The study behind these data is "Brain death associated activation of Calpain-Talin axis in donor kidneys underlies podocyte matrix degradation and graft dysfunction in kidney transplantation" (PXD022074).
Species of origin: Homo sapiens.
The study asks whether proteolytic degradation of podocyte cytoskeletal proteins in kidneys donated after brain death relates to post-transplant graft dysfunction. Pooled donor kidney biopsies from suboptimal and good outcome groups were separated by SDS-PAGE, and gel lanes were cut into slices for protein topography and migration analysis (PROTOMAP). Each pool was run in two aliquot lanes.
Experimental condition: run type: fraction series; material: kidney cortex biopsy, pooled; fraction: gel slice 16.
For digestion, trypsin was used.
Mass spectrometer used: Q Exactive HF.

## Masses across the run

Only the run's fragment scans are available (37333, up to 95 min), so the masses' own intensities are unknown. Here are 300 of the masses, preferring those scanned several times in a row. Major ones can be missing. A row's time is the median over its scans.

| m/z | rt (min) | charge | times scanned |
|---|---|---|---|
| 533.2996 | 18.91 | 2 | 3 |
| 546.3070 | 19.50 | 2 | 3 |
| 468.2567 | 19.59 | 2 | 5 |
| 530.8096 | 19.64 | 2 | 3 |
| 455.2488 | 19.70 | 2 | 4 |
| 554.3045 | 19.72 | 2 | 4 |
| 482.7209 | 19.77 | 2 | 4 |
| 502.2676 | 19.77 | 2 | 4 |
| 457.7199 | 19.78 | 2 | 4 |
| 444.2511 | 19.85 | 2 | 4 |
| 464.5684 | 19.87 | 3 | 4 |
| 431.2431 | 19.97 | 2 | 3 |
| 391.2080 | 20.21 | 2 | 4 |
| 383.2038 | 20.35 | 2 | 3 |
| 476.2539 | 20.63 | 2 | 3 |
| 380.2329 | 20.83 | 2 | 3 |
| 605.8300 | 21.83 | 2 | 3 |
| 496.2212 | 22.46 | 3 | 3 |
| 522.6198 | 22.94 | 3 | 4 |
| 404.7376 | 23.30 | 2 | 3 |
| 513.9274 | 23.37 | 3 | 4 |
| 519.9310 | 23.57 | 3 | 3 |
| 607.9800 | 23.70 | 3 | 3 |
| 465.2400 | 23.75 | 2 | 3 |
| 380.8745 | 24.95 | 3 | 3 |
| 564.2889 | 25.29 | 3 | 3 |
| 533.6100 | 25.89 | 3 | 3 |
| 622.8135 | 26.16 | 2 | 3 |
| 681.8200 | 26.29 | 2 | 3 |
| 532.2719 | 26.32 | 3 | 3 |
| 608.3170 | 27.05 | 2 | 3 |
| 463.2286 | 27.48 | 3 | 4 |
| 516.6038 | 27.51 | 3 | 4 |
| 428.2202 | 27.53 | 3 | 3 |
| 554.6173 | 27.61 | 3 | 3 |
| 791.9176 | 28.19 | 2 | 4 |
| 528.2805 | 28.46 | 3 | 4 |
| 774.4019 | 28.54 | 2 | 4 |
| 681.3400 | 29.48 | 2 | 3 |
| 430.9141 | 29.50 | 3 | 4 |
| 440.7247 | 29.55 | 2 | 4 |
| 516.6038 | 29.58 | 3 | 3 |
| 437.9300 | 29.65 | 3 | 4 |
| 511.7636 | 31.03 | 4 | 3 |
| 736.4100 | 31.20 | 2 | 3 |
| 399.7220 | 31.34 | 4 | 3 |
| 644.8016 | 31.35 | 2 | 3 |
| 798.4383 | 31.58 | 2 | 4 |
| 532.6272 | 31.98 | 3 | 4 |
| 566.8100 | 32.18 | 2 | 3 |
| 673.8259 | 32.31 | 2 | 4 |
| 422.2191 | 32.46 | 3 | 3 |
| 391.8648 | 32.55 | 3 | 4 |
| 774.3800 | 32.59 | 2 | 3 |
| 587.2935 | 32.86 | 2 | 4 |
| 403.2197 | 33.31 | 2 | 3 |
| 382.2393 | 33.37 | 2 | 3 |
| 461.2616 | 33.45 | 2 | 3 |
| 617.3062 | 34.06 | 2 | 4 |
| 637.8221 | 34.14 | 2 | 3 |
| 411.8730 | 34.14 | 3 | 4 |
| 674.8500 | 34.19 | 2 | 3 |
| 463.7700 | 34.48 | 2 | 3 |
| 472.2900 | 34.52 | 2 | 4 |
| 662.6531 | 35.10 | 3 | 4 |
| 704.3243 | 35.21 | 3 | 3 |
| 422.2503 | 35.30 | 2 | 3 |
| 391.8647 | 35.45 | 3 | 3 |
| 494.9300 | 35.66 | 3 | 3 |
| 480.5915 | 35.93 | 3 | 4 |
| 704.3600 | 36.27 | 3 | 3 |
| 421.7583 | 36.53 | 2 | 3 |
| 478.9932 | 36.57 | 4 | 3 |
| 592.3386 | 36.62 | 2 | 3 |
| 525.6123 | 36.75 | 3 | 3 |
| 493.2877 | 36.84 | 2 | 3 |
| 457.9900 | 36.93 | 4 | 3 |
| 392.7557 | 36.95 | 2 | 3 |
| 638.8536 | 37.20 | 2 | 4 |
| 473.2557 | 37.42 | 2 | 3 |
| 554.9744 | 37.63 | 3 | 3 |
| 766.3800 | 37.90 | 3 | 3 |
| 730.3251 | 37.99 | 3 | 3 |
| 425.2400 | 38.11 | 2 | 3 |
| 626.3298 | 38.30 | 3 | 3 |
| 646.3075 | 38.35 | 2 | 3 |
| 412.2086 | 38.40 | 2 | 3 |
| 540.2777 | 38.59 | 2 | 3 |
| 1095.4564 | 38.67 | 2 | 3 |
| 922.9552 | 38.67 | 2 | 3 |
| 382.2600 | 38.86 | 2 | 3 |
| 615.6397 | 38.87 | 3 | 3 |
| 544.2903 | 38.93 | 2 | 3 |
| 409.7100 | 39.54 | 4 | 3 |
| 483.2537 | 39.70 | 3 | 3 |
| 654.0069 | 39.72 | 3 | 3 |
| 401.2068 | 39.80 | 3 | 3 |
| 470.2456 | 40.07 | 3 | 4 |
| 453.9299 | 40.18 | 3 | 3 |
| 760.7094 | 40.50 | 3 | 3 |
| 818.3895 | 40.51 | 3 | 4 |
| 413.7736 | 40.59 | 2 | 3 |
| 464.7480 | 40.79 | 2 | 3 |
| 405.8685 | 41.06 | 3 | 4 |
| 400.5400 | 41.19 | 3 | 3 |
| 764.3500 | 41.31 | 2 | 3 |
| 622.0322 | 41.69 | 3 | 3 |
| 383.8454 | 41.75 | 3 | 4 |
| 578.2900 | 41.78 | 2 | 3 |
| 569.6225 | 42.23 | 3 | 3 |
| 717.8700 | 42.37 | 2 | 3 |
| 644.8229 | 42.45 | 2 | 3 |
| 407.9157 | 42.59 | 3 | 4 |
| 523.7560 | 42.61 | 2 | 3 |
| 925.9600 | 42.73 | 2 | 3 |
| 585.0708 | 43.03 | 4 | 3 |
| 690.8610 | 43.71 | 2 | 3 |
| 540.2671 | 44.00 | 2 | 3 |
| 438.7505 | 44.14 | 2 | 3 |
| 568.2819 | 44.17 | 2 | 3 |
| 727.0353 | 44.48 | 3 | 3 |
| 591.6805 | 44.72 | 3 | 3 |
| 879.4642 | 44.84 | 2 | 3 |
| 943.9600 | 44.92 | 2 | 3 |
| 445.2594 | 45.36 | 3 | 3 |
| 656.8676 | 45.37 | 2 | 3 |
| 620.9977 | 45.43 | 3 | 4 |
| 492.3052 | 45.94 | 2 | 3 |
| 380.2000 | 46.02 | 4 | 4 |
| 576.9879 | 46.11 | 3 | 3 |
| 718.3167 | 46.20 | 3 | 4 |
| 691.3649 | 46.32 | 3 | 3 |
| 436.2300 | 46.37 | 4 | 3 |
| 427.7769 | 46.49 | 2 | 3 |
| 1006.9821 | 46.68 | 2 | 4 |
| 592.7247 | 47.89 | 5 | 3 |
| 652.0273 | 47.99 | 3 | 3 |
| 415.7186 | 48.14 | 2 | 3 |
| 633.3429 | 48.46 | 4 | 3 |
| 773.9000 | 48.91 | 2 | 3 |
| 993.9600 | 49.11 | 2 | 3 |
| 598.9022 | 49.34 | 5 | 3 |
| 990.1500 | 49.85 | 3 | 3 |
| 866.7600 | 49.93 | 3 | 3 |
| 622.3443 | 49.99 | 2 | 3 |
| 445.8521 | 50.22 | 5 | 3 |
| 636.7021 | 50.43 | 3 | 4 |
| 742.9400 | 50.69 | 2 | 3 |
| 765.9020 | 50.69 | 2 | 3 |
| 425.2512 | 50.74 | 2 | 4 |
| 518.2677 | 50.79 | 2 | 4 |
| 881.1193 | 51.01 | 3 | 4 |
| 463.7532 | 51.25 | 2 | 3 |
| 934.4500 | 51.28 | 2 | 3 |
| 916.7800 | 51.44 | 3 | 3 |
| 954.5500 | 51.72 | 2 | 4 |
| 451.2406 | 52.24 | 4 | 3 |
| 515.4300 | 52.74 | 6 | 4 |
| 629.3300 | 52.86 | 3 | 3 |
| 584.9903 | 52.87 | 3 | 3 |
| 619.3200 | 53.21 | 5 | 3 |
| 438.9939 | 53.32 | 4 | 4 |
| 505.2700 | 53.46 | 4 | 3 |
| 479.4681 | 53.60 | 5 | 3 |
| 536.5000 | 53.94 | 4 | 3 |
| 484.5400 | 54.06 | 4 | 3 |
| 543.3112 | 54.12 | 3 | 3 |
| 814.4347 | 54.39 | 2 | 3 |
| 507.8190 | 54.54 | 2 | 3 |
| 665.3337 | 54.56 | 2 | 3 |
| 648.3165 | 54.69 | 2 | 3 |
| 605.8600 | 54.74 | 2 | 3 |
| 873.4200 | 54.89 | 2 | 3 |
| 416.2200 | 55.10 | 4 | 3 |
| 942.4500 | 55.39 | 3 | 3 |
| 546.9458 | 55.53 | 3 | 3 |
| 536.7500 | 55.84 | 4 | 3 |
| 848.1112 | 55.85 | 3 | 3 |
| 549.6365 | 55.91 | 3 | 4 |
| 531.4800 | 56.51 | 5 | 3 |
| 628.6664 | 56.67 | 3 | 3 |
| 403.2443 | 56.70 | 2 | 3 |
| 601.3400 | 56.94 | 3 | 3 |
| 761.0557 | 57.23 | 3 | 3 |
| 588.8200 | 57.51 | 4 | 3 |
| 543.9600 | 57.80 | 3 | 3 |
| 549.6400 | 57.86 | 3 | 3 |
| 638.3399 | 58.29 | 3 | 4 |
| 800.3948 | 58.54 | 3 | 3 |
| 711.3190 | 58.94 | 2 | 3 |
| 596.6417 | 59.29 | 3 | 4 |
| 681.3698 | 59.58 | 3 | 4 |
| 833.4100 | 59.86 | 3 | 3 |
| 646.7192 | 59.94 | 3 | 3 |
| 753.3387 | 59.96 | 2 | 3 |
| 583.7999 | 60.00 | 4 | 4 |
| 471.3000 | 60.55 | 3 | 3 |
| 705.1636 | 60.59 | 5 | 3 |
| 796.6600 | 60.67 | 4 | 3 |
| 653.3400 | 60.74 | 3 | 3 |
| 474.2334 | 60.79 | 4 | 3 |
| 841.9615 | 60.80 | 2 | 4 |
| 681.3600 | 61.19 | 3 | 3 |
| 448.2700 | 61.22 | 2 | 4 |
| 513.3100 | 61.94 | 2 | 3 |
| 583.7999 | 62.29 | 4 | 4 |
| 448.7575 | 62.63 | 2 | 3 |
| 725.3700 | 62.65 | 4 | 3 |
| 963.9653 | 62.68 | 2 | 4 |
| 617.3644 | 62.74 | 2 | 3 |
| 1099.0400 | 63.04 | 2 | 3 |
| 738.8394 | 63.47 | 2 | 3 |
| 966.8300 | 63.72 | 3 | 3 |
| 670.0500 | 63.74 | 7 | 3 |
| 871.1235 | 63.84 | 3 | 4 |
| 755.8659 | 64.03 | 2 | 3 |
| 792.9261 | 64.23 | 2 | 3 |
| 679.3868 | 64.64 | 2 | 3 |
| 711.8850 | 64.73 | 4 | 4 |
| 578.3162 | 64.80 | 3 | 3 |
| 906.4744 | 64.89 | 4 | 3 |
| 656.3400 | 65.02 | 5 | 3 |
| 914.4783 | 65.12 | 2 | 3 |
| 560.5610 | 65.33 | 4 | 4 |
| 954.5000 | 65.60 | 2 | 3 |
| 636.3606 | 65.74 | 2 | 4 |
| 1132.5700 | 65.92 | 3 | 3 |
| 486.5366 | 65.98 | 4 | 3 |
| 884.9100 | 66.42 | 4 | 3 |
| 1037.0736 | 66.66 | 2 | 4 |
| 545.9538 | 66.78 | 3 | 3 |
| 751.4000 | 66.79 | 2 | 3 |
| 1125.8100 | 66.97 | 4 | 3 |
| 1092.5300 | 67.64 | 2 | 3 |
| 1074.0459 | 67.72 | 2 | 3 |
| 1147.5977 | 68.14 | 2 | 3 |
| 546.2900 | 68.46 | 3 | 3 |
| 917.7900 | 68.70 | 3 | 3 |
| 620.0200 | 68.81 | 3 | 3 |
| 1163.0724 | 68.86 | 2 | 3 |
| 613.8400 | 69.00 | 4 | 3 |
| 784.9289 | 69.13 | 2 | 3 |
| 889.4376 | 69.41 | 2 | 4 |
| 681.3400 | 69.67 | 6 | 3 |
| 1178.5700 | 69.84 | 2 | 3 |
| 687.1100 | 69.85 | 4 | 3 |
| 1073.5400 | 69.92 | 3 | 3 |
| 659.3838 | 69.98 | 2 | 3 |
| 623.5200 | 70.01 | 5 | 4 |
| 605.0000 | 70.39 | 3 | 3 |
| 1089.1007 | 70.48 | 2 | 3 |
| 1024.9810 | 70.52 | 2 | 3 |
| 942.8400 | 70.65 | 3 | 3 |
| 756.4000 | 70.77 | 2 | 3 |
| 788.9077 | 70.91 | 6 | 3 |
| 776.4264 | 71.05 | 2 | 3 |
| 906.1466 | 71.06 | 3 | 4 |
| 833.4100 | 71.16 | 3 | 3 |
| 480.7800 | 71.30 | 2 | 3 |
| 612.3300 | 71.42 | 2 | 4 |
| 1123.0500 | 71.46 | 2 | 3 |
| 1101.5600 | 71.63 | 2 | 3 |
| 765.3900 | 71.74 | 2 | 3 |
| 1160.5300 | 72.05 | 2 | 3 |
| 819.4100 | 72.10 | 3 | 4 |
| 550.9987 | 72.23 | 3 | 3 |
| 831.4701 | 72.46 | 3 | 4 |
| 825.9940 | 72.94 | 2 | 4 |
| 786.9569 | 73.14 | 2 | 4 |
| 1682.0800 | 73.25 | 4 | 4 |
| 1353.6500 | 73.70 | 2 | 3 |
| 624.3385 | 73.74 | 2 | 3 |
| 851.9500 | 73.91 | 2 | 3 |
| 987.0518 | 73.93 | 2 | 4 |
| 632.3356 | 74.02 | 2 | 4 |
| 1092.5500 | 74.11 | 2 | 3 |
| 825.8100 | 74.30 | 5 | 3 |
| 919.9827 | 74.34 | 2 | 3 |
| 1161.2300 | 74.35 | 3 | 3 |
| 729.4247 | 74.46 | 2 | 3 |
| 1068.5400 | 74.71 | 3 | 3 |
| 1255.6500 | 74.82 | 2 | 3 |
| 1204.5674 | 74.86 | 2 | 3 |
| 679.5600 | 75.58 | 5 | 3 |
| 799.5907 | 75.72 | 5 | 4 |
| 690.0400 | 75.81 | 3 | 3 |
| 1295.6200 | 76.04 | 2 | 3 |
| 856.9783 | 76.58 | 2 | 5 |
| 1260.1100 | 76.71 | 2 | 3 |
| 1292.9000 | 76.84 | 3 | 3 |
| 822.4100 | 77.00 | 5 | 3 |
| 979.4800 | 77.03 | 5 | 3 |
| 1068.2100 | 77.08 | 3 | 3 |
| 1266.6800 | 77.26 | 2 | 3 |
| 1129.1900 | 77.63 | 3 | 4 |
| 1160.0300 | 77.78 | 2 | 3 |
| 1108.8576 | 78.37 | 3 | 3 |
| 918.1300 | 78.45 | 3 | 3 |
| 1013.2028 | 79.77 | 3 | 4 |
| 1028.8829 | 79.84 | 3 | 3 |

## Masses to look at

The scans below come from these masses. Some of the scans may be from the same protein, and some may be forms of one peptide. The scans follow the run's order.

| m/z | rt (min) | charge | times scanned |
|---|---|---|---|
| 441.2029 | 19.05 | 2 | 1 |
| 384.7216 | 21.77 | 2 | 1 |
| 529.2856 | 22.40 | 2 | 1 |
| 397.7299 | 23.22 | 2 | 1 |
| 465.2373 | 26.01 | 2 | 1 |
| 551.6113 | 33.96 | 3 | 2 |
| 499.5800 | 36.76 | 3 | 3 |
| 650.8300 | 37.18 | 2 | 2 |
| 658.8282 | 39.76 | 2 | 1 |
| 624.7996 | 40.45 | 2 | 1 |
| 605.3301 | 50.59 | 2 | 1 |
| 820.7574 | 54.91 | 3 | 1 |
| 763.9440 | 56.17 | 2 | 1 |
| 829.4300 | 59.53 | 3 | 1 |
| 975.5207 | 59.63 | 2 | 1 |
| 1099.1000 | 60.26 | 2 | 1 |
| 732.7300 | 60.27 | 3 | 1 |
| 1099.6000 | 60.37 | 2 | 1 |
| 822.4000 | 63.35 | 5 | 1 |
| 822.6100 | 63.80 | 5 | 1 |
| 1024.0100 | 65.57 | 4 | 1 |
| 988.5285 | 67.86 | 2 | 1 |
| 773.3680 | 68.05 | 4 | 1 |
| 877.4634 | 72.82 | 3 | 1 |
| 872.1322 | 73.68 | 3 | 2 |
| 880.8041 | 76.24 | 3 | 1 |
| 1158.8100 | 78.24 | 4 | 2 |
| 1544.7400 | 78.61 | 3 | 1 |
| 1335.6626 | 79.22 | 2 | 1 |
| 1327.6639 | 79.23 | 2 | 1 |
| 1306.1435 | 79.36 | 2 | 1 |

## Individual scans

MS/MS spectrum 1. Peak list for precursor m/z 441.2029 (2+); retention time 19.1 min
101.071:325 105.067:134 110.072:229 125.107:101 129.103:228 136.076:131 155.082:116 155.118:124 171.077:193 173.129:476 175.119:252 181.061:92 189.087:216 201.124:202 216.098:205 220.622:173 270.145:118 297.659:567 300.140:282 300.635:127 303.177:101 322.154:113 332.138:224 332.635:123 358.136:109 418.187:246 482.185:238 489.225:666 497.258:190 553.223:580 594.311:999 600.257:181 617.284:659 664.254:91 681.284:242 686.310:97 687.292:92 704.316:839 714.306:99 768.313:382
Interpreted peaks:
- y1 +R, 175.119
- y2 +M[+15.9949], 322.154
- y3 +C[+57.0215], 482.185
- y4 +A, 553.223
- y5 +Q, 681.284
- y6 +S, 768.313
- b2 +LS, 201.124
- y3-64, 418.187
- y4-64, 489.225
- y5-64, 617.284
- y5-17, 664.254
- y5-17^2, 332.635
- y6-64, 704.316
- a2, 173.129
- imm(Q), 101.071
Proposed sequence: LSQAC[+57.0215]M[+15.9949]R
Probability correct: 0.99
Source protein: 3-hydroxyisobutyryl-CoA hydrolase, mitochondrial (HIBCH, Q6NVY1)

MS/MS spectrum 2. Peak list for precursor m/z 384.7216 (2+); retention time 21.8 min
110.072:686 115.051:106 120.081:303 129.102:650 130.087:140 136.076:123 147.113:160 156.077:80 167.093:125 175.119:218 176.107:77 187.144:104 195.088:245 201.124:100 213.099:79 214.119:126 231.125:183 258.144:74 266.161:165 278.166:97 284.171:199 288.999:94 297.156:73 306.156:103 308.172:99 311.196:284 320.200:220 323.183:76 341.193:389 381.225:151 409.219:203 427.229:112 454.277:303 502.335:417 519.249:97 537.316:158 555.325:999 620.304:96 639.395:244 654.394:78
Interpreted peaks:
- y1 +K, 147.113
- y2 +H, 284.171
- y3 +G, 341.193
- y4 +L, 454.277
- y5 +T, 555.325
- y5^2, 278.166
- y6 +V, 654.394
- b2 +GG, 115.051
- b3 +V, 214.119
- y1-18, 129.102
- y1-17, 130.087
- y2-18, 266.161
- y3-18, 323.183
- y5-18, 537.316
- b4-18, 297.156
- int(GH-28), 167.093
- int(GH), 195.088
- int(VT), 201.124
- int(GVT), 258.144
- int(LGH), 308.172
- int(TLGH), 409.219
- imm(H), 110.072
Proposed sequence: GGVTLGHK
Probability correct: 0.99
Source protein: Sorbitol dehydrogenase (SORD, Q00796)

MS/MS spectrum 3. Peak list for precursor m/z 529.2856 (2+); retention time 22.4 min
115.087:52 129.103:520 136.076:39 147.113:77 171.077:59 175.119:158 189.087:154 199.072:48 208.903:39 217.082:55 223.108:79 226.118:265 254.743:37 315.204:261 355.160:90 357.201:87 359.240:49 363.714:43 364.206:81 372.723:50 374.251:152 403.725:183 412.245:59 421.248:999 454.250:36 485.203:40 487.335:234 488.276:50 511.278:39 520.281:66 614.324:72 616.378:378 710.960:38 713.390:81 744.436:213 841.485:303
Interpreted peaks:
- y1 +K, 147.113
- y3 +AR, 374.251
- y4 +I, 487.335
- y5 +E, 616.378
- y6 +Q, 744.436
- y6^2, 372.723
- y7 +P, 841.485
- y7^2, 421.248
- b2 +ES, 217.082
- y1-18, 129.103
- y6-18^2, 363.714
- y6-17^2, 364.206
- y7-18^2, 412.245
- b2-18, 199.072
- a2, 189.087
- prec-18^2, 520.281
- int(PQ), 226.118
- int(PQE), 355.160
Proposed sequence: ESPQEIARK
Probability correct: 0.99
Source protein: Sorbitol dehydrogenase (SORD, Q00796)

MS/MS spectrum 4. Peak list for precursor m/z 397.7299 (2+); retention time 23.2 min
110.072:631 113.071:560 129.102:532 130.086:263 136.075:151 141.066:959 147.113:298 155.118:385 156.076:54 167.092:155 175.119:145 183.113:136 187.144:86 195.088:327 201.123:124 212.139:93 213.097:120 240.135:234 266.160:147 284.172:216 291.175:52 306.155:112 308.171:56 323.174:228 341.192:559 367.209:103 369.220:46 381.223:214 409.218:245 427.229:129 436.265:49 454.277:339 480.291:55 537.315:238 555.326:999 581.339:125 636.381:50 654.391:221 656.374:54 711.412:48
Relative to scan 2, the neutral mass is about 26.02 Da heavier. Shared peaks include that scan's y1, y2, y3, y4, y5 and y6. Moved by the same mass: scan 2's b2 to 141.066, b3 to 240.135.
Interpreted peaks:
- y1 +K, 147.113
- y2 +H, 284.172
- y3 +G, 341.192
- y4 +L, 454.277
- y5 +T, 555.326
- y6 +V, 654.391
- y7 +G, 711.412
- b2 +[+26.0157]-GG, 141.066
- b3 +V, 240.135
- y1-18, 129.102
- y1-17, 130.086
- y2-18, 266.160
- y4-18, 436.265
- y5-18, 537.315
- y6-18, 636.381
- b4-18, 323.174
- a2, 113.071
- a3, 212.139
- int(GH-28), 167.092
- int(VT-18), 183.113
- int(GH), 195.088
- int(VT), 201.123
- int(LGH), 308.171
- int(TLGH), 409.218
- imm(H), 110.072
Proposed sequence: [+26.0157]-GGVTLGHK
Probability correct: 0.90
Source protein: Sorbitol dehydrogenase (SORD, Q00796)

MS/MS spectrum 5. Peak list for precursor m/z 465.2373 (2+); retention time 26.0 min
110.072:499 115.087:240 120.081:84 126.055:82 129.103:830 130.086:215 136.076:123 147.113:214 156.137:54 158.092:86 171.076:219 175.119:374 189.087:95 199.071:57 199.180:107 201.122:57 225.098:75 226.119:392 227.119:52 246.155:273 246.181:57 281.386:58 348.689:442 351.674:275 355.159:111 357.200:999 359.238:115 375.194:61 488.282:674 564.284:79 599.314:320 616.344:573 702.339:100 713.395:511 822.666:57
Against scan 3, the neutral mass is about 128.10 Da lighter. Shifted by that mass: scan 3's y3 to 246.155 (y2 here), y4 to 359.238 (y3 here), y5 to 488.282 (y4 here), y6 to 616.344 (y5 here), y7 to 713.395 (y6 here).
Interpreted peaks:
- y1 +R, 175.119
- y2 +A, 246.155
- y3 +I, 359.238
- y4 +E, 488.282
- y5 +Q, 616.344
- y6 +P, 713.395
- y6^2, 357.200
- y1-17, 158.092
- y5-17, 599.314
- y6-17^2, 348.689
- b2-18, 199.071
- a2, 189.087
- int(PQ), 226.119
- int(PQE), 355.159
Proposed sequence: ESPQEIAR
Probability correct: 0.99
Source protein: Sorbitol dehydrogenase (SORD, Q00796)

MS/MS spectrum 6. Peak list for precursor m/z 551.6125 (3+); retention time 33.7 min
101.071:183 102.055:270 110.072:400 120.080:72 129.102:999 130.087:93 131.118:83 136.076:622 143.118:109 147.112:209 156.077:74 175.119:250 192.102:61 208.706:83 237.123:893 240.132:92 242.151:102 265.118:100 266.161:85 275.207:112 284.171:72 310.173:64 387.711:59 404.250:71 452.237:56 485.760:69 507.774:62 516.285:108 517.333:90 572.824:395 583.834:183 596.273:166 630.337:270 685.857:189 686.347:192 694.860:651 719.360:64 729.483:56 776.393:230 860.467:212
Interpreted peaks:
- y1 +R, 175.119
- y6^2, 387.711
- y7^2 +E, 452.237
- y8^2 +K, 516.285
- y9^2 +I, 572.824
- y10^2 +D, 630.337
- y11^2 +E, 694.860
- y12^2 +Y, 776.393
- b2 +TY, 265.118
- y8-17^2, 507.774
- y11-18^2, 685.857
- y11-17^2, 686.347
- a2, 237.123
- imm(E), 102.055
- imm(Y), 136.076
Proposed sequence: TYEDIKENLESRR
Probability correct: 0.99
Source protein: 3-mercaptopyruvate sulfurtransferase (MPST, P25325)

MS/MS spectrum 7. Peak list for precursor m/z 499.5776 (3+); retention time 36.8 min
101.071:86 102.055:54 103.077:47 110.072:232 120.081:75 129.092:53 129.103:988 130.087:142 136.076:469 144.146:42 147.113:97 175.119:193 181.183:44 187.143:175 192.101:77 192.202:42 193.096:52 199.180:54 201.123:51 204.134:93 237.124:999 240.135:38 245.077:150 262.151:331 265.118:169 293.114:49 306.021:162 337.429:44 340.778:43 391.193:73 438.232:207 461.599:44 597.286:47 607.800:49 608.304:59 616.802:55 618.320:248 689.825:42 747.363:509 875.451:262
Relative to scan 6, the neutral mass is about 156.10 Da lighter. The peaks in common include that scan's b2 and y1. Shifted by that mass, divided by the ion's charge: scan 6's y8^2 to 438.232 (y7^2 here).
Interpreted peaks:
- y1 +R, 175.119
- y2 +S, 262.151
- y3 +E, 391.193
- y5 +NL, 618.320
- y6 +E, 747.363
- y7 +K, 875.451
- y7^2, 438.232
- b2 +TY, 265.118
- y10-18^2, 607.800
- y11-17^2, 689.825
- a2, 237.124
- int(ED), 245.077
- int(YE), 293.114
- imm(E), 102.055
- imm(Y), 136.076
- y10-18^2 13C, 608.304
Proposed sequence: TYEDIKENLESR
Probability correct: 0.99
Source protein: 3-mercaptopyruvate sulfurtransferase (MPST, P25325)

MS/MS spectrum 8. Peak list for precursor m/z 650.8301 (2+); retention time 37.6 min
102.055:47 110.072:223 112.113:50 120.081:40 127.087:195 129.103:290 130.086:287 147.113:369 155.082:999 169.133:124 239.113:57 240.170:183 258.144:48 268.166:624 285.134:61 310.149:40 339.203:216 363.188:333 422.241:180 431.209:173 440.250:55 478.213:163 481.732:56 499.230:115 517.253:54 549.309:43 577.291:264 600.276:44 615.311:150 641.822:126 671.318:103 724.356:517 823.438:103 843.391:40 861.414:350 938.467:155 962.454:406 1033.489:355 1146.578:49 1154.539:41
Interpreted peaks:
- y1 +K, 147.113
- y3 +SE, 363.188
- y4 +D, 478.213
- y5 +V, 577.291
- y6 +F, 724.356
- y7 +H, 861.414
- y7^2, 431.209
- y8 +T, 962.454
- y8^2, 481.732
- y9 +A, 1033.489
- y9^2, 517.253
- y10 +I, 1146.578
- b2 +[+26.0157]-AG, 155.082
- b3 +I, 268.166
- b4 +A, 339.203
- b5 +T, 440.250
- b8 +HFV, 823.438
- b9 +D, 938.467
- b11 +SE, 1154.539
- y1-18, 129.103
- y1-17, 130.086
- y2-18, 258.144
- y7-18, 843.391
- b5-18, 422.241
- a2, 127.087
- a3, 240.170
- prec-18^2, 641.822
- int(TH), 239.113
- int(HF), 285.134
- int(ATH), 310.149
- int(HFVD), 499.230
- imm(E), 102.055
- imm(H), 110.072
- imm(F), 120.081
Proposed sequence: [+26.0157]-AGIATHFVDSEK
Probability correct: 0.70
Other possibilities: other, probability 0.30
Source protein: 3-hydroxyisobutyryl-CoA hydrolase, mitochondrial (HIBCH, Q6NVY1), if the peptide is right

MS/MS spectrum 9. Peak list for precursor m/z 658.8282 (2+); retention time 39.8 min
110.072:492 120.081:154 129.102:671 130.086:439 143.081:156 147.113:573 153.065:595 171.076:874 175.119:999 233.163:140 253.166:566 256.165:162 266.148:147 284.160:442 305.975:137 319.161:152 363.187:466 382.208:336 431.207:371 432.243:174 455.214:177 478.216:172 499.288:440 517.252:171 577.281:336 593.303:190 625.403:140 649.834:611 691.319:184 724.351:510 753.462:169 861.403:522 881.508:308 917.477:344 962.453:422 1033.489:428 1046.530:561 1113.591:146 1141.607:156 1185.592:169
Interpreted peaks:
- y1 +K, 147.113
- y3 +SE, 363.187
- y4 +D, 478.216
- y5 +V, 577.281
- y6 +F, 724.351
- y7 +H, 861.403
- y7^2, 431.207
- y8 +T, 962.453
- y9 +A, 1033.489
- y9^2, 517.252
- b2 +[+42.0106]-AG, 171.076
- b3 +I, 284.160
- b6 +ATH, 593.303
- y1-18, 129.102
- y1-17, 130.086
- y11-18, 1185.592
- b2-18, 153.065
- b3-18, 266.148
- a2, 143.081
- a3, 256.165
- imm(H), 110.072
- imm(F), 120.081
Proposed sequence: [+42.0106]-AGIATHFVDSEK
Probability correct: 0.80
Other possibilities: other, probability 0.20
Source protein: 3-hydroxyisobutyryl-CoA hydrolase, mitochondrial (HIBCH, Q6NVY1), if the peptide is right

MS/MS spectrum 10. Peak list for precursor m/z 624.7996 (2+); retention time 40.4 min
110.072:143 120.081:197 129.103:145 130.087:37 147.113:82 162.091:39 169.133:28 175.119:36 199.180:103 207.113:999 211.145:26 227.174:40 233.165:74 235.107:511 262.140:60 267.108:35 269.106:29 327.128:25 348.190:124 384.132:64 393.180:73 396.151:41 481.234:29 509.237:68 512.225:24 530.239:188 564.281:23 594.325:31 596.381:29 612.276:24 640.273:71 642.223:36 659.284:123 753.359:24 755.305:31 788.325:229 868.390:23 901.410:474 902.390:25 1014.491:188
Interpreted peaks:
- y1 +K, 147.113
- y2 +D, 262.140
- y3 +M, 393.180
- y4 +H, 530.239
- y5 +E, 659.284
- y6 +E, 788.325
- y7 +L, 901.410
- y8 +I, 1014.491
- b2 +SF, 235.107
- b3 +I, 348.190
- y1-18, 129.103
- y1-17, 130.087
- y4-18, 512.225
- a2, 207.113
- int(IL-28), 199.180
- int(IL), 227.174
- int(EH), 267.108
- int(HM), 269.106
- int(HMD), 384.132
- int(EEH), 396.151
- int(LEEH), 509.237
- imm(H), 110.072
- imm(F), 120.081
Proposed sequence: SFILEEHMDK
Probability correct: 0.99
Source protein: 3-hydroxyisobutyryl-CoA hydrolase, mitochondrial (HIBCH, Q6NVY1)

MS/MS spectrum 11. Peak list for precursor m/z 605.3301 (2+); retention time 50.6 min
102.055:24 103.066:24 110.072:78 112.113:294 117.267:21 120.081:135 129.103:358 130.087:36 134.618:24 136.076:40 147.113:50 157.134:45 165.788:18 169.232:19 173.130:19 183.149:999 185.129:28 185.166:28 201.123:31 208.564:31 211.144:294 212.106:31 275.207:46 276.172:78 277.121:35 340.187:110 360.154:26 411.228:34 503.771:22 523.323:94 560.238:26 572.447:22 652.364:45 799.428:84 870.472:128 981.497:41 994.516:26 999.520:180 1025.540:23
Interpreted peaks:
- y1 +K, 147.113
- y2 +K, 275.207
- y4 +TF, 523.323
- y5 +E, 652.364
- y6 +F, 799.428
- y7 +A, 870.472
- y8 +E, 999.520
- b2 +[+26.0157]-AL, 211.144
- b3 +E, 340.187
- b4 +A, 411.228
- y1-18, 129.103
- y1-17, 130.087
- y8-18, 981.497
- a2, 183.149
- int(FK), 276.172
- int(FE), 277.121
- imm(E), 102.055
- imm(F), 120.081
Proposed sequence: [+26.0157]-ALEAFETFKK
Probability correct: 0.80
Other possibilities: other, probability 0.20
Source protein: Sorbitol dehydrogenase (SORD, Q00796), if the peptide is right

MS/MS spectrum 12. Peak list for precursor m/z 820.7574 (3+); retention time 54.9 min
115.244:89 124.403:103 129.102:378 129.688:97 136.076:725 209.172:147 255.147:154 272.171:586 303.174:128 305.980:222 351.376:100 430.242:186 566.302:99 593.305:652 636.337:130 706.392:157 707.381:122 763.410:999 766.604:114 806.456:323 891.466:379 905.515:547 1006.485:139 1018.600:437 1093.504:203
Interpreted peaks:
- y2 +PR, 272.171
- y4 +SA, 430.242
- y5 +Y, 593.305
- y6 +L, 706.392
- y7 +G, 763.410
- y8 +Q, 891.466
- y9 +D, 1006.485
- b8, 707.381
- b9 +V, 806.456
- b10 +V, 905.515
- b11 +I, 1018.600
- y2-17, 255.147
- imm(Y), 136.076
Proposed sequence: LGVGAATHVVIYDASDQGLYSAPR
Probability correct: 0.90
Source protein: 3-mercaptopyruvate sulfurtransferase (MPST, P25325)

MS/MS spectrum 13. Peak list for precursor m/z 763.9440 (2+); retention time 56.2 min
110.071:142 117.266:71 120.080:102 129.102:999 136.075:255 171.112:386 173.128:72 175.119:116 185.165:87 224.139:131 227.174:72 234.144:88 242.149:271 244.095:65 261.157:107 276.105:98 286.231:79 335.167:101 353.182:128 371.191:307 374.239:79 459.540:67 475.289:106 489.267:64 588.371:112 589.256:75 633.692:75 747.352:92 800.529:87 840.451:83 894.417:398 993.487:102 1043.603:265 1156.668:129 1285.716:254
Interpreted peaks:
- y2 +SK, 234.144
- y4 +QI, 475.289
- y5 +L, 588.371
- y7 +LV, 800.529
- y10 +GAD, 1043.603
- y12 +EI, 1285.716
- b2 +[+42.0106]-AK, 242.149
- b3 +E, 371.191
- b8, 840.451
- y1-18, 129.102
- b2-18, 224.139
- b3-18, 353.182
- int(GAD), 244.095
Proposed sequence: [+42.0106]-AKEIGADLVLQISK
Probability correct: 0.80
Other possibilities: other, probability 0.20
Source protein: Sorbitol dehydrogenase (SORD, Q00796), if the peptide is right

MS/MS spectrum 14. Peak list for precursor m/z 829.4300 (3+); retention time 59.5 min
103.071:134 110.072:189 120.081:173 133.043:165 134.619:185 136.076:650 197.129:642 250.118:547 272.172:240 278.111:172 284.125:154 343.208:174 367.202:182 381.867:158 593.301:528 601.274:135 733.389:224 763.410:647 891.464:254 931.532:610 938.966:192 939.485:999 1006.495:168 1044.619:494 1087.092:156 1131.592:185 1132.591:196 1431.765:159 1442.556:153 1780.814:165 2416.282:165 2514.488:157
Interpreted peaks:
- y2 +PR, 272.172
- y3 +A, 343.208
- y5 +YS, 593.301
- y7 +GL, 763.410
- y8 +Q, 891.464
- y9 +D, 1006.495
- b2 +[+26.0157]-LG, 197.129
- b8, 733.389
- b8^2, 367.202
- b10 +VV, 931.532
- b11 +I, 1044.619
- b19-17^2, 938.966
- imm(H), 110.072
- imm(Y), 136.076
Proposed sequence: [+26.0157]-LGVGAATHVVIYDASDQGLYSAPR
Probability correct: 0.35
Other possibilities: other, probability 0.65
Source protein: 3-mercaptopyruvate sulfurtransferase (MPST, P25325), if the peptide is right

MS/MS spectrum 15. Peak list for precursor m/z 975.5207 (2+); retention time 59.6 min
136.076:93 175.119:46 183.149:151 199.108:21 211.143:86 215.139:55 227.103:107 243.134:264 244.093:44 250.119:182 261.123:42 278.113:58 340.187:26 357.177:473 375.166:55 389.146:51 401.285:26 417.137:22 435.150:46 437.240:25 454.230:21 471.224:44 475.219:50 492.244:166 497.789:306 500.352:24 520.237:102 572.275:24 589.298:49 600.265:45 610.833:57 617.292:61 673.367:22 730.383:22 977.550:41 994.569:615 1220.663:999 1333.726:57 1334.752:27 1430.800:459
Interpreted peaks:
- y1 +R, 175.119
- y3 +LL, 401.285
- y4 +V, 500.352
- y9, 994.569
- y9^2, 497.789
- y11 +PE, 1220.663
- y11^2, 610.833
- y13 +PI, 1430.800
- b2 +LE, 243.134
- b3 +N, 357.177
- b4 +Y, 520.237
- b5 +P, 617.292
- b6 +I, 730.383
- y9-17, 977.550
- b5-17, 600.265
- a2, 215.139
- a4, 492.244
- a5, 589.298
- int(PI-28), 183.149
- int(PE-28), 199.108
- int(PI), 211.143
- int(PE), 227.103
- int(EN), 244.093
- int(NY-28), 250.119
- int(YP), 261.123
- int(NY), 278.113
- int(IPE), 340.187
- int(NYP), 375.166
- int(PIPE), 437.240
- imm(Y), 136.076
Proposed sequence: LENYPIPEPGPNEVLLR
Probability correct: 0.99
Source protein: Sorbitol dehydrogenase (SORD, Q00796)

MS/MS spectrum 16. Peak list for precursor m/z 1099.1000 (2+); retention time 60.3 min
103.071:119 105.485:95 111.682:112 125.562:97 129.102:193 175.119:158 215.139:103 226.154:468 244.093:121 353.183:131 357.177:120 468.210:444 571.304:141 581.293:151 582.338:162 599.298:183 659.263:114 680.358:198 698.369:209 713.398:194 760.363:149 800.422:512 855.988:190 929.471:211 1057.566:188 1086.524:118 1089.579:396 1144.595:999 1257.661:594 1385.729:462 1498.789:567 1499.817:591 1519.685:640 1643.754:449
Interpreted peaks:
- y1 +R, 175.119
- y6, 713.398
- y7 +S, 800.422
- y8 +E, 929.471
- y9 +K, 1057.566
- y10 +S, 1144.595
- y11 +I, 1257.661
- y12 +Q, 1385.729
- y15^2 +LVL, 855.988
- b6, 599.298
- b7 +V, 698.369
- b4-18, 353.183
- b5-18, 468.210
- b6-18, 581.293
- b7-18, 680.358
- a2, 215.139
- a6, 571.304
- prec-18^2, 1089.579
- int(GAD), 244.093
- int(IGAD), 357.177
Proposed sequence: EIGADLVLQISKESPQEIAR with an M+1 precursor
Probability correct: 0.99
Source protein: Sorbitol dehydrogenase (SORD, Q00796)

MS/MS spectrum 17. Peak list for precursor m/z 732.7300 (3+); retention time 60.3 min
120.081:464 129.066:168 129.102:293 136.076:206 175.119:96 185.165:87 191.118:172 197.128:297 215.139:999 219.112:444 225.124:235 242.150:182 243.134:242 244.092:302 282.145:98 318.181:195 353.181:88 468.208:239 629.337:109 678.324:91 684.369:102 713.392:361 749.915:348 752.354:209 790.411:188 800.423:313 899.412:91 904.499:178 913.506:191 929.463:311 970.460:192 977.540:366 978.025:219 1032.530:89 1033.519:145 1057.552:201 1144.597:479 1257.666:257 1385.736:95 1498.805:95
Interpreted peaks:
- y1 +R, 175.119
- y6, 713.392
- y7 +S, 800.423
- y8 +E, 929.463
- y9 +K, 1057.552
- y10 +S, 1144.597
- y11 +I, 1257.666
- y11^2, 629.337
- y12 +Q, 1385.736
- y13 +L, 1498.805
- y13^2, 749.915
- y16^2 +DLV, 913.506
- y18^2 +GA, 977.540
- b2 +EI, 243.134
- y12-18^2, 684.369
- y16-18^2, 904.499
- b2-18, 225.124
- b3-18, 282.145
- b4-18, 353.181
- b5-18, 468.208
- a2, 215.139
- int(GA), 129.066
- int(LQ), 242.150
- int(GAD), 244.092
Proposed sequence: EIGADLVLQISKESPQEIAR
Probability correct: 0.90
Source protein: Sorbitol dehydrogenase (SORD, Q00796)

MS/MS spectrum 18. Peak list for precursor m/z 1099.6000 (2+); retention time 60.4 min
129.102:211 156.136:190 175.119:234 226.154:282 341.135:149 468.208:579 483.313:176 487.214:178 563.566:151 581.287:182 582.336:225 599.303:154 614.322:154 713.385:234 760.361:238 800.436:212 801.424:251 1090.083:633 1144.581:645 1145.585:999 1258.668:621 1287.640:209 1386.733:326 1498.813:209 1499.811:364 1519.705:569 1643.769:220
Interpreted peaks:
- y1 +R, 175.119
- y6, 713.385
- y7 +S, 800.436
- y10 +SKE, 1144.581
- y13 +LQI, 1498.813
- b6, 599.303
- b5-18, 468.208
- b6-18, 581.287
- prec-17^2, 1090.083
- y10 13C, 1145.585
- y13 13C, 1499.811
Proposed sequence: EIGADLVLQISKESPQEIAR with an M+2 precursor
Probability correct: 0.60
Other possibilities: EIGADLVLQ[+0.9840]ISKESPQEIAR with an M+1 precursor, probability 0.20; EIGADLVLQISKESPQ[+0.9840]EIAR with an M+1 precursor, probability 0.05
A deamidated peptide is hard to tell from a heavier isotope of the unmodified one.
Source protein: Sorbitol dehydrogenase (SORD, Q00796)

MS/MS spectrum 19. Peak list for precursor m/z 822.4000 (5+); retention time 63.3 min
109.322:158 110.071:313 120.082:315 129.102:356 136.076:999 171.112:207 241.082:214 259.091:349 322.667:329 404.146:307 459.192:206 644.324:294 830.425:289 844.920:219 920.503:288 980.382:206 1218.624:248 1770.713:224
Interpreted peaks:
- y5, 644.324
- y5^2, 322.667
- y7 +SV, 830.425
- y17^2, 844.920
- b2 +EE, 259.091
- b2-18, 241.082
- b3-18, 404.146
- int(AV), 171.112
- imm(H), 110.071
- imm(F), 120.082
- imm(Y), 136.076
Proposed sequence: EEYMLNN[+0.9840]AVGSC[+57.0215]QKPYVALIHGITM[+15.9949]GGGVGLSVHGQFR with an M+1 precursor
Probability correct: 0.20
Other possibilities: EEYMLN[+0.9840]NAVGSC[+57.0215]QKPYVALIHGITM[+15.9949]GGGVGLSVHGQFR with an M+1 precursor, probability 0.20; EEYMLNNAVGSC[+57.0215]QKPYVALIHGITM[+15.9949]GGGVGLSVHGQFR with an M+2 precursor, probability 0.10; EEYMLNNAVGSC[+57.0215]Q[+0.9840]KPYVALIHGITM[+15.9949]GGGVGLSVHGQFR with an M+1 precursor, probability 0.05; other, probability 0.45
A deamidated peptide is hard to tell from a heavier isotope of the unmodified one.
Source protein: 3-hydroxyisobutyryl-CoA hydrolase, mitochondrial (HIBCH, Q6NVY1), if the peptide is right

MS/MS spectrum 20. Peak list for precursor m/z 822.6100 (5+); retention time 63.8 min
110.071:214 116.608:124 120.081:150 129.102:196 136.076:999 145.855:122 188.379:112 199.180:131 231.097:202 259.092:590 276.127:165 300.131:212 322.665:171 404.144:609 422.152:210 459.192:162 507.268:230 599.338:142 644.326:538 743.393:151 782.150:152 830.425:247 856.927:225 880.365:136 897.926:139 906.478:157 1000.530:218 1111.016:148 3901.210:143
Interpreted peaks:
- y4, 507.268
- y5 +H, 644.326
- y5^2, 322.665
- y6 +V, 743.393
- y7 +S, 830.425
- y9 +GL, 1000.530
- b2 +EE, 259.092
- b3 +Y, 422.152
- b3-18, 404.144
- a2, 231.097
- int(NNA), 300.131
- imm(H), 110.071
- imm(F), 120.081
- imm(Y), 136.076
Proposed sequence: EEYMLNNAVGSC[+57.0215]QKPYVALIHGITM[+15.9949]GGGVGLSVHGQFR with an M+3 precursor
Probability correct: 0.45
Other possibilities: EEYM[+15.9949]LNNAVGSC[+57.0215]QKPYVALIHGITMGGGVGLSVHGQFR with an M+3 precursor, probability 0.10; other, probability 0.45
These differ only in where the modification sits.
Source protein: 3-hydroxyisobutyryl-CoA hydrolase, mitochondrial (HIBCH, Q6NVY1), if the peptide is right

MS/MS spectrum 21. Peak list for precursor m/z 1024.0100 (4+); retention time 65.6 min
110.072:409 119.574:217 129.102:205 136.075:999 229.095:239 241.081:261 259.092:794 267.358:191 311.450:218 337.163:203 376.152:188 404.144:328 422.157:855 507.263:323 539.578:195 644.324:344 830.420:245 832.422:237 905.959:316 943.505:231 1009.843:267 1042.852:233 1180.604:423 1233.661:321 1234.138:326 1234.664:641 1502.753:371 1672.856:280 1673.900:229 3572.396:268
Interpreted peaks:
- y4, 507.263
- y5 +H, 644.324
- y7 +SV, 830.420
- y8 +L, 943.505
- y15, 1502.753
- y17 +GI, 1672.856
- y24^2, 1233.661
- b2 +EE, 259.092
- b3 +Y, 422.157
- b2-18, 241.081
- b3-18, 404.144
- int(NN), 229.095
- imm(H), 110.072
- imm(Y), 136.075
Proposed sequence: EEYMLNNAVGSC[+57.0215]QKPYVALIHGITMGGGVGLSVHGQFR with an M+3 precursor
Probability correct: 0.40
Other possibilities: EEYMLNN[+0.9840]AVGSC[+57.0215]QKPYVALIHGITMGGGVGLSVHGQFR with an M+2 precursor, probability 0.10; EEYMLN[+0.9840]NAVGSC[+57.0215]QKPYVALIHGITMGGGVGLSVHGQFR with an M+2 precursor, probability 0.10; other, probability 0.40
A deamidated peptide is hard to tell from a heavier isotope of the unmodified one.
Source protein: 3-hydroxyisobutyryl-CoA hydrolase, mitochondrial (HIBCH, Q6NVY1), if the peptide is right

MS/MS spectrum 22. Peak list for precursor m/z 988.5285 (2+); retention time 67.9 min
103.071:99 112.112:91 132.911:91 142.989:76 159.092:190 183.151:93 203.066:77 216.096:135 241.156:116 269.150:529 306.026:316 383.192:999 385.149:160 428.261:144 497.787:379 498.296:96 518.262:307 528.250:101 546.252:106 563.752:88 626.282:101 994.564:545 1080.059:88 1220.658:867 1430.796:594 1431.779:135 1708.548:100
Interpreted peaks:
- y9, 994.564
- y9^2, 497.787
- y11 +PE, 1220.658
- y13 +PI, 1430.796
- b2 +[+26.0157]-LE, 269.150
- b3 +N, 383.192
- b4 +Y, 546.252
- b5-17, 626.282
- a1, 112.112
- a2, 241.156
- a4, 518.262
Proposed sequence: [+26.0157]-LENYPIPEPGPNEVLLR
Probability correct: 0.35
Other possibilities: other, probability 0.65
Source protein: Sorbitol dehydrogenase (SORD, Q00796), if the peptide is right

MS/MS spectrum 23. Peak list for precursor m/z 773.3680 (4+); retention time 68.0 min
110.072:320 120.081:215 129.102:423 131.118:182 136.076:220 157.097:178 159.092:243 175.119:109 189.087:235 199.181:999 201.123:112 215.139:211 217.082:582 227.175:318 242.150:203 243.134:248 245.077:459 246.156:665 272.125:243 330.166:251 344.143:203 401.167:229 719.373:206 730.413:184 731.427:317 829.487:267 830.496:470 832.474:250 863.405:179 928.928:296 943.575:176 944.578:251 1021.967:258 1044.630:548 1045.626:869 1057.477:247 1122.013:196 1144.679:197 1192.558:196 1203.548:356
Interpreted peaks:
- y1 +R, 175.119
- y2 +A, 246.156
- y6, 719.373
- y10, 1192.558
- y14^2, 863.405
- y15^2 +M, 928.928
- y16^2 +W, 1021.967
- y17^2 +A, 1057.477
- y18^2 +E, 1122.013
- y19^2 +Y, 1203.548
- b2 +LL, 227.175
- a2, 199.181
- int(LSE), 330.166
- imm(F), 120.081
- imm(Y), 136.076
- imm(W), 159.092
Proposed sequence: LLSELEYEAWMEEFKNDMLTEKDAR
Probability correct: 0.90
Source protein: Metalloendopeptidase OMA1, mitochondrial (OMA1, Q96E52)

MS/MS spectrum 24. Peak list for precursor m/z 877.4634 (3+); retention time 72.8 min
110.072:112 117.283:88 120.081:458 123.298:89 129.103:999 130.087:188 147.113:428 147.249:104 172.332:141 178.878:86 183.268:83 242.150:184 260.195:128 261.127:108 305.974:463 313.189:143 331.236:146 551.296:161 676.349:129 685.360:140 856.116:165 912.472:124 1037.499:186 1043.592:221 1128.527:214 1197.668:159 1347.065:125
Interpreted peaks:
- y1 +K, 147.113
- y2 +L, 260.195
- y3 +A, 331.236
- y9, 1043.592
- b3 +AGI, 242.150
- b4 +A, 313.189
- b6 +TH, 551.296
- b9 +FVD, 912.472
- b11 +SE, 1128.527
- b13^2 +KL, 685.360
- b19^2, 1037.499
- y1-18, 129.103
- y1-17, 130.087
- y11-64, 1197.668
- b13-18^2, 676.349
- int(M[+15.9949]L), 261.127
- imm(H), 110.072
- imm(F), 120.081
Proposed sequence: AGIATHFVDSEKLAM[+15.9949]LEEDLLALK
Probability correct: 0.90
Source protein: 3-hydroxyisobutyryl-CoA hydrolase, mitochondrial (HIBCH, Q6NVY1)

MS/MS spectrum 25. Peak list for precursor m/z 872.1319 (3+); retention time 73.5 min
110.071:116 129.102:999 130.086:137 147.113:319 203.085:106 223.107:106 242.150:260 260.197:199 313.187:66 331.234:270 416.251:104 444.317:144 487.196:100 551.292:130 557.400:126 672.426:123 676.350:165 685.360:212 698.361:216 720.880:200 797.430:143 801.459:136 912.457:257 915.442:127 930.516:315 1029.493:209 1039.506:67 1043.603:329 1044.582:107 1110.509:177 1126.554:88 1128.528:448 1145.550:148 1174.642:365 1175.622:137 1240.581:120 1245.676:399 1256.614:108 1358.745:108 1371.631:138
Compared with scan 24, the neutral mass is about 15.99 Da lighter. The peaks in common include scan 24's b6, b9, b11, b13^2, y1, y2, y3 and y9. Moved by the same mass, divided by the ion's charge: scan 24's b19^2 to 1029.493.
Interpreted peaks:
- y1 +K, 147.113
- y2 +L, 260.197
- y3 +A, 331.234
- y4 +L, 444.317
- y5 +L, 557.400
- y6 +D, 672.426
- y8 +EE, 930.516
- y9 +L, 1043.603
- y10 +M, 1174.642
- y11 +A, 1245.676
- y12 +L, 1358.745
- b3 +AGI, 242.150
- b4 +A, 313.187
- b6 +TH, 551.292
- b7 +F, 698.361
- b8 +V, 797.430
- b9 +D, 912.457
- b11 +SE, 1128.528
- b12 +K, 1256.614
- b13^2 +L, 685.360
- b14^2 +A, 720.880
- b19^2, 1029.493
- y1-18, 129.102
- y1-17, 130.086
- b11-18, 1110.509
- b13-18^2, 676.350
- int(AM), 203.085
- imm(H), 110.071
Proposed sequence: AGIATHFVDSEKLAMLEEDLLALK
Probability correct: 0.99
Source protein: 3-hydroxyisobutyryl-CoA hydrolase, mitochondrial (HIBCH, Q6NVY1)

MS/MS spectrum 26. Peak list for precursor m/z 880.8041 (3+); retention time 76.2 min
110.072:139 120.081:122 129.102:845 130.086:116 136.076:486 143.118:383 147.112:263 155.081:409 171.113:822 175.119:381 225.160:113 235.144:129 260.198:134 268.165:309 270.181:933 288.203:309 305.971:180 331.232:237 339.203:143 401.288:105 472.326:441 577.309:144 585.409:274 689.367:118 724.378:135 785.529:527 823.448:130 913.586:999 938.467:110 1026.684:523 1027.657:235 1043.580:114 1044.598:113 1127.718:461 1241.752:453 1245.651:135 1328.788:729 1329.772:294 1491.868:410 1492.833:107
Against scan 25, this peptide measures about 26.02 Da heavier. The peaks in common include scan 25's y1, y2, y3, y9 and y11. Shifted by that mass: that scan's b3 to 268.165, b4 to 339.203, b6 to 577.309, b7 to 724.378, b8 to 823.448.
Interpreted peaks:
- y1 +K, 147.112
- y2 +L, 260.198
- y3 +A, 331.232
- y9, 1043.580
- y11 +AM, 1245.651
- b2 +[+26.0157]-AG, 155.081
- b3 +I, 268.165
- b4 +A, 339.203
- b6 +TH, 577.309
- b7 +F, 724.378
- b8 +V, 823.448
- b9 +D, 938.467
- y1-18, 129.102
- y1-17, 130.086
- b13-18^2, 689.367
- imm(H), 110.072
- imm(F), 120.081
Proposed sequence: [+26.0157]-AGIATHFVDSEKLAMLEEDLLALK
Probability correct: 0.90
Source protein: 3-hydroxyisobutyryl-CoA hydrolase, mitochondrial (HIBCH, Q6NVY1)

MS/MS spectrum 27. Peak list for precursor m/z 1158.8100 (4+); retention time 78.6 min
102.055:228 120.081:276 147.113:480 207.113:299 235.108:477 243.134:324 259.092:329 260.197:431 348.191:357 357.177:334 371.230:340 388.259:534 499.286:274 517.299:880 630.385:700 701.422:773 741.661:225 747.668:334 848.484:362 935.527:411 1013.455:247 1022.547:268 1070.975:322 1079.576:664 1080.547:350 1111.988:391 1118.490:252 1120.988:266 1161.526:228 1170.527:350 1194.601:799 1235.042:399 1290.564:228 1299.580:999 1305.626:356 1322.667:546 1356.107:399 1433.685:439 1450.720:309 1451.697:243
Interpreted peaks:
- y1 +K, 147.113
- y2 +L, 260.197
- y3 +Q, 388.259
- y4 +E, 517.299
- y5 +L, 630.385
- y6 +A, 701.422
- y7 +F, 848.484
- y8 +S, 935.527
- y9 +S, 1022.547
- y10 +G, 1079.576
- y11 +D, 1194.601
- y12 +Q, 1322.667
- y13 +Q, 1450.720
- b2 +SF, 235.108
- b3 +I, 348.191
- b9, 1118.490
- b17^2, 1013.455
- b19^2 +NT, 1120.988
- b19^3, 747.668
- b20^2 +V, 1170.527
- b21^2 +E, 1235.042
- b22^2 +E, 1299.580
- b23^2 +I, 1356.107
- y3-17, 371.230
- y4-18, 499.286
- y12-17, 1305.626
- y13-17, 1433.685
- b19-18^2, 1111.988
- b20-18^2, 1161.526
- b22-18^2, 1290.564
- a2, 207.113
- int(LE), 243.134
- int(EE), 259.092
- int(IEN), 357.177
- imm(E), 102.055
- imm(F), 120.081
Proposed sequence: SFILEEHM[+15.9949]DKINSC[+57.0215]FSANTVEEIIENLQQDGSSFALEQLK with an M+2 precursor
Probability correct: 0.90
Other possibilities: SFILEEHM[+15.9949]DKINSC[+57.0215]FSANTVEEIIEN[+0.9840]LQQDGSSFALEQLK with an M+1 precursor, probability 0.05
A deamidated peptide is hard to tell from a heavier isotope of the unmodified one.
Source protein: 3-hydroxyisobutyryl-CoA hydrolase, mitochondrial (HIBCH, Q6NVY1)

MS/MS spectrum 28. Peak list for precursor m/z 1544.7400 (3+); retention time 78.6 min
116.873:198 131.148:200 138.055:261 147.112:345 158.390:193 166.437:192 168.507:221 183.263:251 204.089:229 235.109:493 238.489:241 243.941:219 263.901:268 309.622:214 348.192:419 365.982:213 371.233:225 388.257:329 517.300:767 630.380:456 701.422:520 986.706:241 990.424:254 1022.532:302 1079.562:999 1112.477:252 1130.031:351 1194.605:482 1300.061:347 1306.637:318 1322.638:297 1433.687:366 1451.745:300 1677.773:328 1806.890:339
Interpreted peaks:
- y1 +K, 147.112
- y3 +QL, 388.257
- y4 +E, 517.300
- y5 +L, 630.380
- y6 +A, 701.422
- y10, 1079.562
- y11 +D, 1194.605
- y12 +Q, 1322.638
- y16, 1806.890
- b2 +SF, 235.109
- b3 +I, 348.192
- y3-17, 371.233
- y13-17, 1433.687
- b19-17^2, 1112.477
Proposed sequence: SFILEEHM[+15.9949]DKINSC[+57.0215]FSANTVEEIIENLQQDGSSFALEQLK with an M+2 precursor
Probability correct: 0.35
Other possibilities: SFILEEHM[+15.9949]DKINSC[+57.0215]FSAN[+0.9840]TVEEIIENLQQDGSSFALEQLK with an M+1 precursor, probability 0.25; SFILEEHM[+15.9949]DKIN[+0.9840]SC[+57.0215]FSANTVEEIIENLQQDGSSFALEQLK with an M+1 precursor, probability 0.25
A deamidated peptide is hard to tell from a heavier isotope of the unmodified one.
Source protein: 3-hydroxyisobutyryl-CoA hydrolase, mitochondrial (HIBCH, Q6NVY1)

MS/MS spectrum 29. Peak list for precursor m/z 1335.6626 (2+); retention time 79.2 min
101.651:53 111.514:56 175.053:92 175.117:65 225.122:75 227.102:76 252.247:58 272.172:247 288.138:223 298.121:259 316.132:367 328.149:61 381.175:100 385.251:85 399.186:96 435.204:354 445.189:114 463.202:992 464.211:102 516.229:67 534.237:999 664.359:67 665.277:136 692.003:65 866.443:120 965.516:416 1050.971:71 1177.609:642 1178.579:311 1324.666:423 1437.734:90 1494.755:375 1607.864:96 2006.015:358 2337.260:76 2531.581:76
Interpreted peaks:
- y1 +R, 175.117
- y2 +P, 272.172
- y3 +L, 385.251
- y8, 866.443
- y9 +V, 965.516
- y11 +PD, 1177.609
- y12 +F, 1324.666
- y13 +L, 1437.734
- y14 +G, 1494.755
- y15 +I, 1607.864
- y19, 2006.015
- b2 +[+42.0106]-C[+57.0215]L, 316.132
- b3 +F, 463.202
- b4 +A, 534.237
- b5 +M, 665.277
- b2-18, 298.121
- b3-18, 445.189
- b4-18, 516.229
- a1, 175.053
- a2, 288.138
- a3, 435.204
- int(PE), 227.102
- int(PET), 328.149
- int(PETA), 399.186
Proposed sequence: [+42.0106]-C[+57.0215]LFAMPETAIGLFPDVGGGYFLPR
Probability correct: 0.90
Source protein: 3-hydroxyisobutyryl-CoA hydrolase, mitochondrial (HIBCH, Q6NVY1)

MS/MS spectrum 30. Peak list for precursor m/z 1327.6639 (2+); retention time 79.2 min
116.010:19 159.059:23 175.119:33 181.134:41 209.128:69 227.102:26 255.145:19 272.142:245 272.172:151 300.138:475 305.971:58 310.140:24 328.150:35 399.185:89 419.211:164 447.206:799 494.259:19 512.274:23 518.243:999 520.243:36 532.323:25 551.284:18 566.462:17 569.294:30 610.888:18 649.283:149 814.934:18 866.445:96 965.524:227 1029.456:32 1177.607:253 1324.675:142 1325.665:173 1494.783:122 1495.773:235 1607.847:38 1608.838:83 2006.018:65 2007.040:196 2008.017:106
Compared with scan 29, the neutral mass is about 16.00 Da lighter. The peaks in common include scan 29's y2, y8, y9, y11, y12, y14, y15 and y19. Shifted by that mass: scan 29's b2 to 300.138, b3 to 447.206, b4 to 518.243, b5 to 649.283.
Interpreted peaks:
- y1 +R, 175.119
- y2 +P, 272.172
- y4 +FL, 532.323
- y8, 866.445
- y9 +V, 965.524
- y11 +PD, 1177.607
- y12 +F, 1324.675
- y14 +GL, 1494.783
- y15 +I, 1607.847
- y19, 2006.018
- b2 +[+26.0157]-C[+57.0215]L, 300.138
- b3 +F, 447.206
- b4 +A, 518.243
- b5 +M, 649.283
- y2-17, 255.145
- b9-18, 1029.456
- a1, 159.059
- a2, 272.142
- a3, 419.211
- int(PE), 227.102
- int(PET-18), 310.140
- int(PET), 328.150
- int(PETA), 399.185
- int(PETAI), 512.274
- int(PETAIG), 569.294
Proposed sequence: [+26.0157]-C[+57.0215]LFAMPETAIGLFPDVGGGYFLPR
Probability correct: 0.90
Source protein: 3-hydroxyisobutyryl-CoA hydrolase, mitochondrial (HIBCH, Q6NVY1)

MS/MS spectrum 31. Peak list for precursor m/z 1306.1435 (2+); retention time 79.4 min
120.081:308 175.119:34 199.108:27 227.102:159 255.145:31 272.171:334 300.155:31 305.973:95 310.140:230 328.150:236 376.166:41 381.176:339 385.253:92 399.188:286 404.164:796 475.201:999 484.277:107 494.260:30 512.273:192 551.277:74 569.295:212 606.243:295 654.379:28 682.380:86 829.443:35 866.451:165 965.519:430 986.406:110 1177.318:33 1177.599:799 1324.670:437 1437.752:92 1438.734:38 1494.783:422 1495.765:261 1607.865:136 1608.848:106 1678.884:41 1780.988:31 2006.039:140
Compared with scan 30, this peptide measures about 43.04 Da lighter. The peaks in common include scan 30's y2, y8, y9, y11, y12, y14, y15 and y19. Shifted by that mass: that scan's b3 to 404.164, b4 to 475.201, b5 to 606.243.
Interpreted peaks:
- y1 +R, 175.119
- y2 +P, 272.171
- y3 +L, 385.253
- y8, 866.451
- y9 +V, 965.519
- y11 +PD, 1177.599
- y12 +F, 1324.670
- y13 +L, 1437.752
- y14 +G, 1494.783
- y15 +I, 1607.865
- y16 +A, 1678.884
- y19 +PET, 2006.039
- b3 +C[+39.9949]LF, 404.164
- b4 +A, 475.201
- b5 +M, 606.243
- y2-17, 255.145
- b9-18, 986.406
- a3, 376.166
- int(PE-28), 199.108
- int(PE), 227.102
- int(PET-18), 310.140
- int(PET), 328.150
- int(PETA), 399.188
- int(PETAI), 512.273
- int(PETAIG), 569.295
- imm(F), 120.081
Proposed sequence: C[+39.9949]LFAMPETAIGLFPDVGGGYFLPR
Probability correct: 0.70
Other possibilities: other, probability 0.30
Source protein: 3-hydroxyisobutyryl-CoA hydrolase, mitochondrial (HIBCH, Q6NVY1), if the peptide is right

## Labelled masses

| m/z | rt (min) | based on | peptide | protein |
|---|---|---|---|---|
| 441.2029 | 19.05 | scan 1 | LSQAC[+57.0215]M[+15.9949]R | HIBCH |
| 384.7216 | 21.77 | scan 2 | GGVTLGHK | SORD |
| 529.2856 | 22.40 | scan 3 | ESPQEIARK | SORD |
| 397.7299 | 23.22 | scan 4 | [+26.0157]-GGVTLGHK | SORD |
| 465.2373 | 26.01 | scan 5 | ESPQEIAR | SORD |
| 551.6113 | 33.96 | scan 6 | TYEDIKENLESRR | MPST |
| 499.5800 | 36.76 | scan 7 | TYEDIKENLESR | MPST |
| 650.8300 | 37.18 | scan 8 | [+26.0157]-AGIATHFVDSEK (uncertain) | HIBCH, if the peptide is right |
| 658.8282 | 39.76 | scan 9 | [+42.0106]-AGIATHFVDSEK (uncertain) | HIBCH, if the peptide is right |
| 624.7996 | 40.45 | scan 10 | SFILEEHMDK | HIBCH |
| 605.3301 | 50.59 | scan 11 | [+26.0157]-ALEAFETFKK (uncertain) | SORD, if the peptide is right |
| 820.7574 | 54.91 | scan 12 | LGVGAATHVVIYDASDQGLYSAPR | MPST |
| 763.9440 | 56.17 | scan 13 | [+42.0106]-AKEIGADLVLQISK (uncertain) | SORD, if the peptide is right |
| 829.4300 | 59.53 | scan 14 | [+26.0157]-LGVGAATHVVIYDASDQGLYSAPR (only a guess) | MPST, if the peptide is right |
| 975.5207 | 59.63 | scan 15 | LENYPIPEPGPNEVLLR | SORD |
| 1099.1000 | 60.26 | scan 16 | EIGADLVLQISKESPQEIAR with an M+1 precursor | SORD |
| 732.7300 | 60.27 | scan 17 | EIGADLVLQISKESPQEIAR | SORD |
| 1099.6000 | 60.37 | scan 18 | EIGADLVLQISKESPQEIAR with an M+2 precursor (uncertain) | SORD |
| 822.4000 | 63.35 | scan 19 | EEYMLNN[+0.9840]AVGSC[+57.0215]QKPYVALIHGITM[+15.9949]GGGVGLSVHGQFR with an M+1 precursor (only a guess) | HIBCH, if the peptide is right |
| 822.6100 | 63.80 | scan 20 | EEYMLNNAVGSC[+57.0215]QKPYVALIHGITM[+15.9949]GGGVGLSVHGQFR with an M+3 precursor (only a guess) | HIBCH, if the peptide is right |
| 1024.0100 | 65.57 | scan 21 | EEYMLNNAVGSC[+57.0215]QKPYVALIHGITMGGGVGLSVHGQFR with an M+3 precursor (only a guess) | HIBCH, if the peptide is right |
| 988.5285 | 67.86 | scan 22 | [+26.0157]-LENYPIPEPGPNEVLLR (only a guess) | SORD, if the peptide is right |
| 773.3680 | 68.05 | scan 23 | LLSELEYEAWMEEFKNDMLTEKDAR | OMA1 |
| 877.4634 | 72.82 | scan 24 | AGIATHFVDSEKLAM[+15.9949]LEEDLLALK | HIBCH |
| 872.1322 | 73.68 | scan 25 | AGIATHFVDSEKLAMLEEDLLALK | HIBCH |
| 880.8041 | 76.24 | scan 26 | [+26.0157]-AGIATHFVDSEKLAMLEEDLLALK | HIBCH |
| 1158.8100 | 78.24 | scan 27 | SFILEEHM[+15.9949]DKINSC[+57.0215]FSANTVEEIIENLQQDGSSFALEQLK with an M+2 precursor | HIBCH |
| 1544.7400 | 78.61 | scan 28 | SFILEEHM[+15.9949]DKINSC[+57.0215]FSANTVEEIIENLQQDGSSFALEQLK with an M+2 precursor (uncertain) | HIBCH |
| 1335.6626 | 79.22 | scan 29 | [+42.0106]-C[+57.0215]LFAMPETAIGLFPDVGGGYFLPR | HIBCH |
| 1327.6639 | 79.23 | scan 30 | [+26.0157]-C[+57.0215]LFAMPETAIGLFPDVGGGYFLPR | HIBCH |
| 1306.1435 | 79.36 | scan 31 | C[+39.9949]LFAMPETAIGLFPDVGGGYFLPR (uncertain) | HIBCH, if the peptide is right |

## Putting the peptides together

- Scans 1, 10, 24, 25, 26, 27, 28, 29 and 30: 5 peptides of 3-hydroxyisobutyryl-CoA hydrolase, mitochondrial (HIBCH, Q6NVY1). These scans cover residues 163-186, 210-233, 258-297 and 332-338 of its 386 residues. Scans 8, 9, 19, 20, 21 and 31 may belong here too.
- Scans 2, 3, 4, 5, 15, 16, 17 and 18: 5 peptides of Sorbitol dehydrogenase (SORD, Q00796). These scans cover residues 22-38, 168-175 and 215-235 of its 357 residues. Scans 11, 13 and 22 may belong here too.
- Scans 6, 7 and 12: 3 peptides of 3-mercaptopyruvate sulfurtransferase (MPST, P25325). These scans cover residues 89-112 and 165-177 of its 297 residues. Scan 14 may belong here too.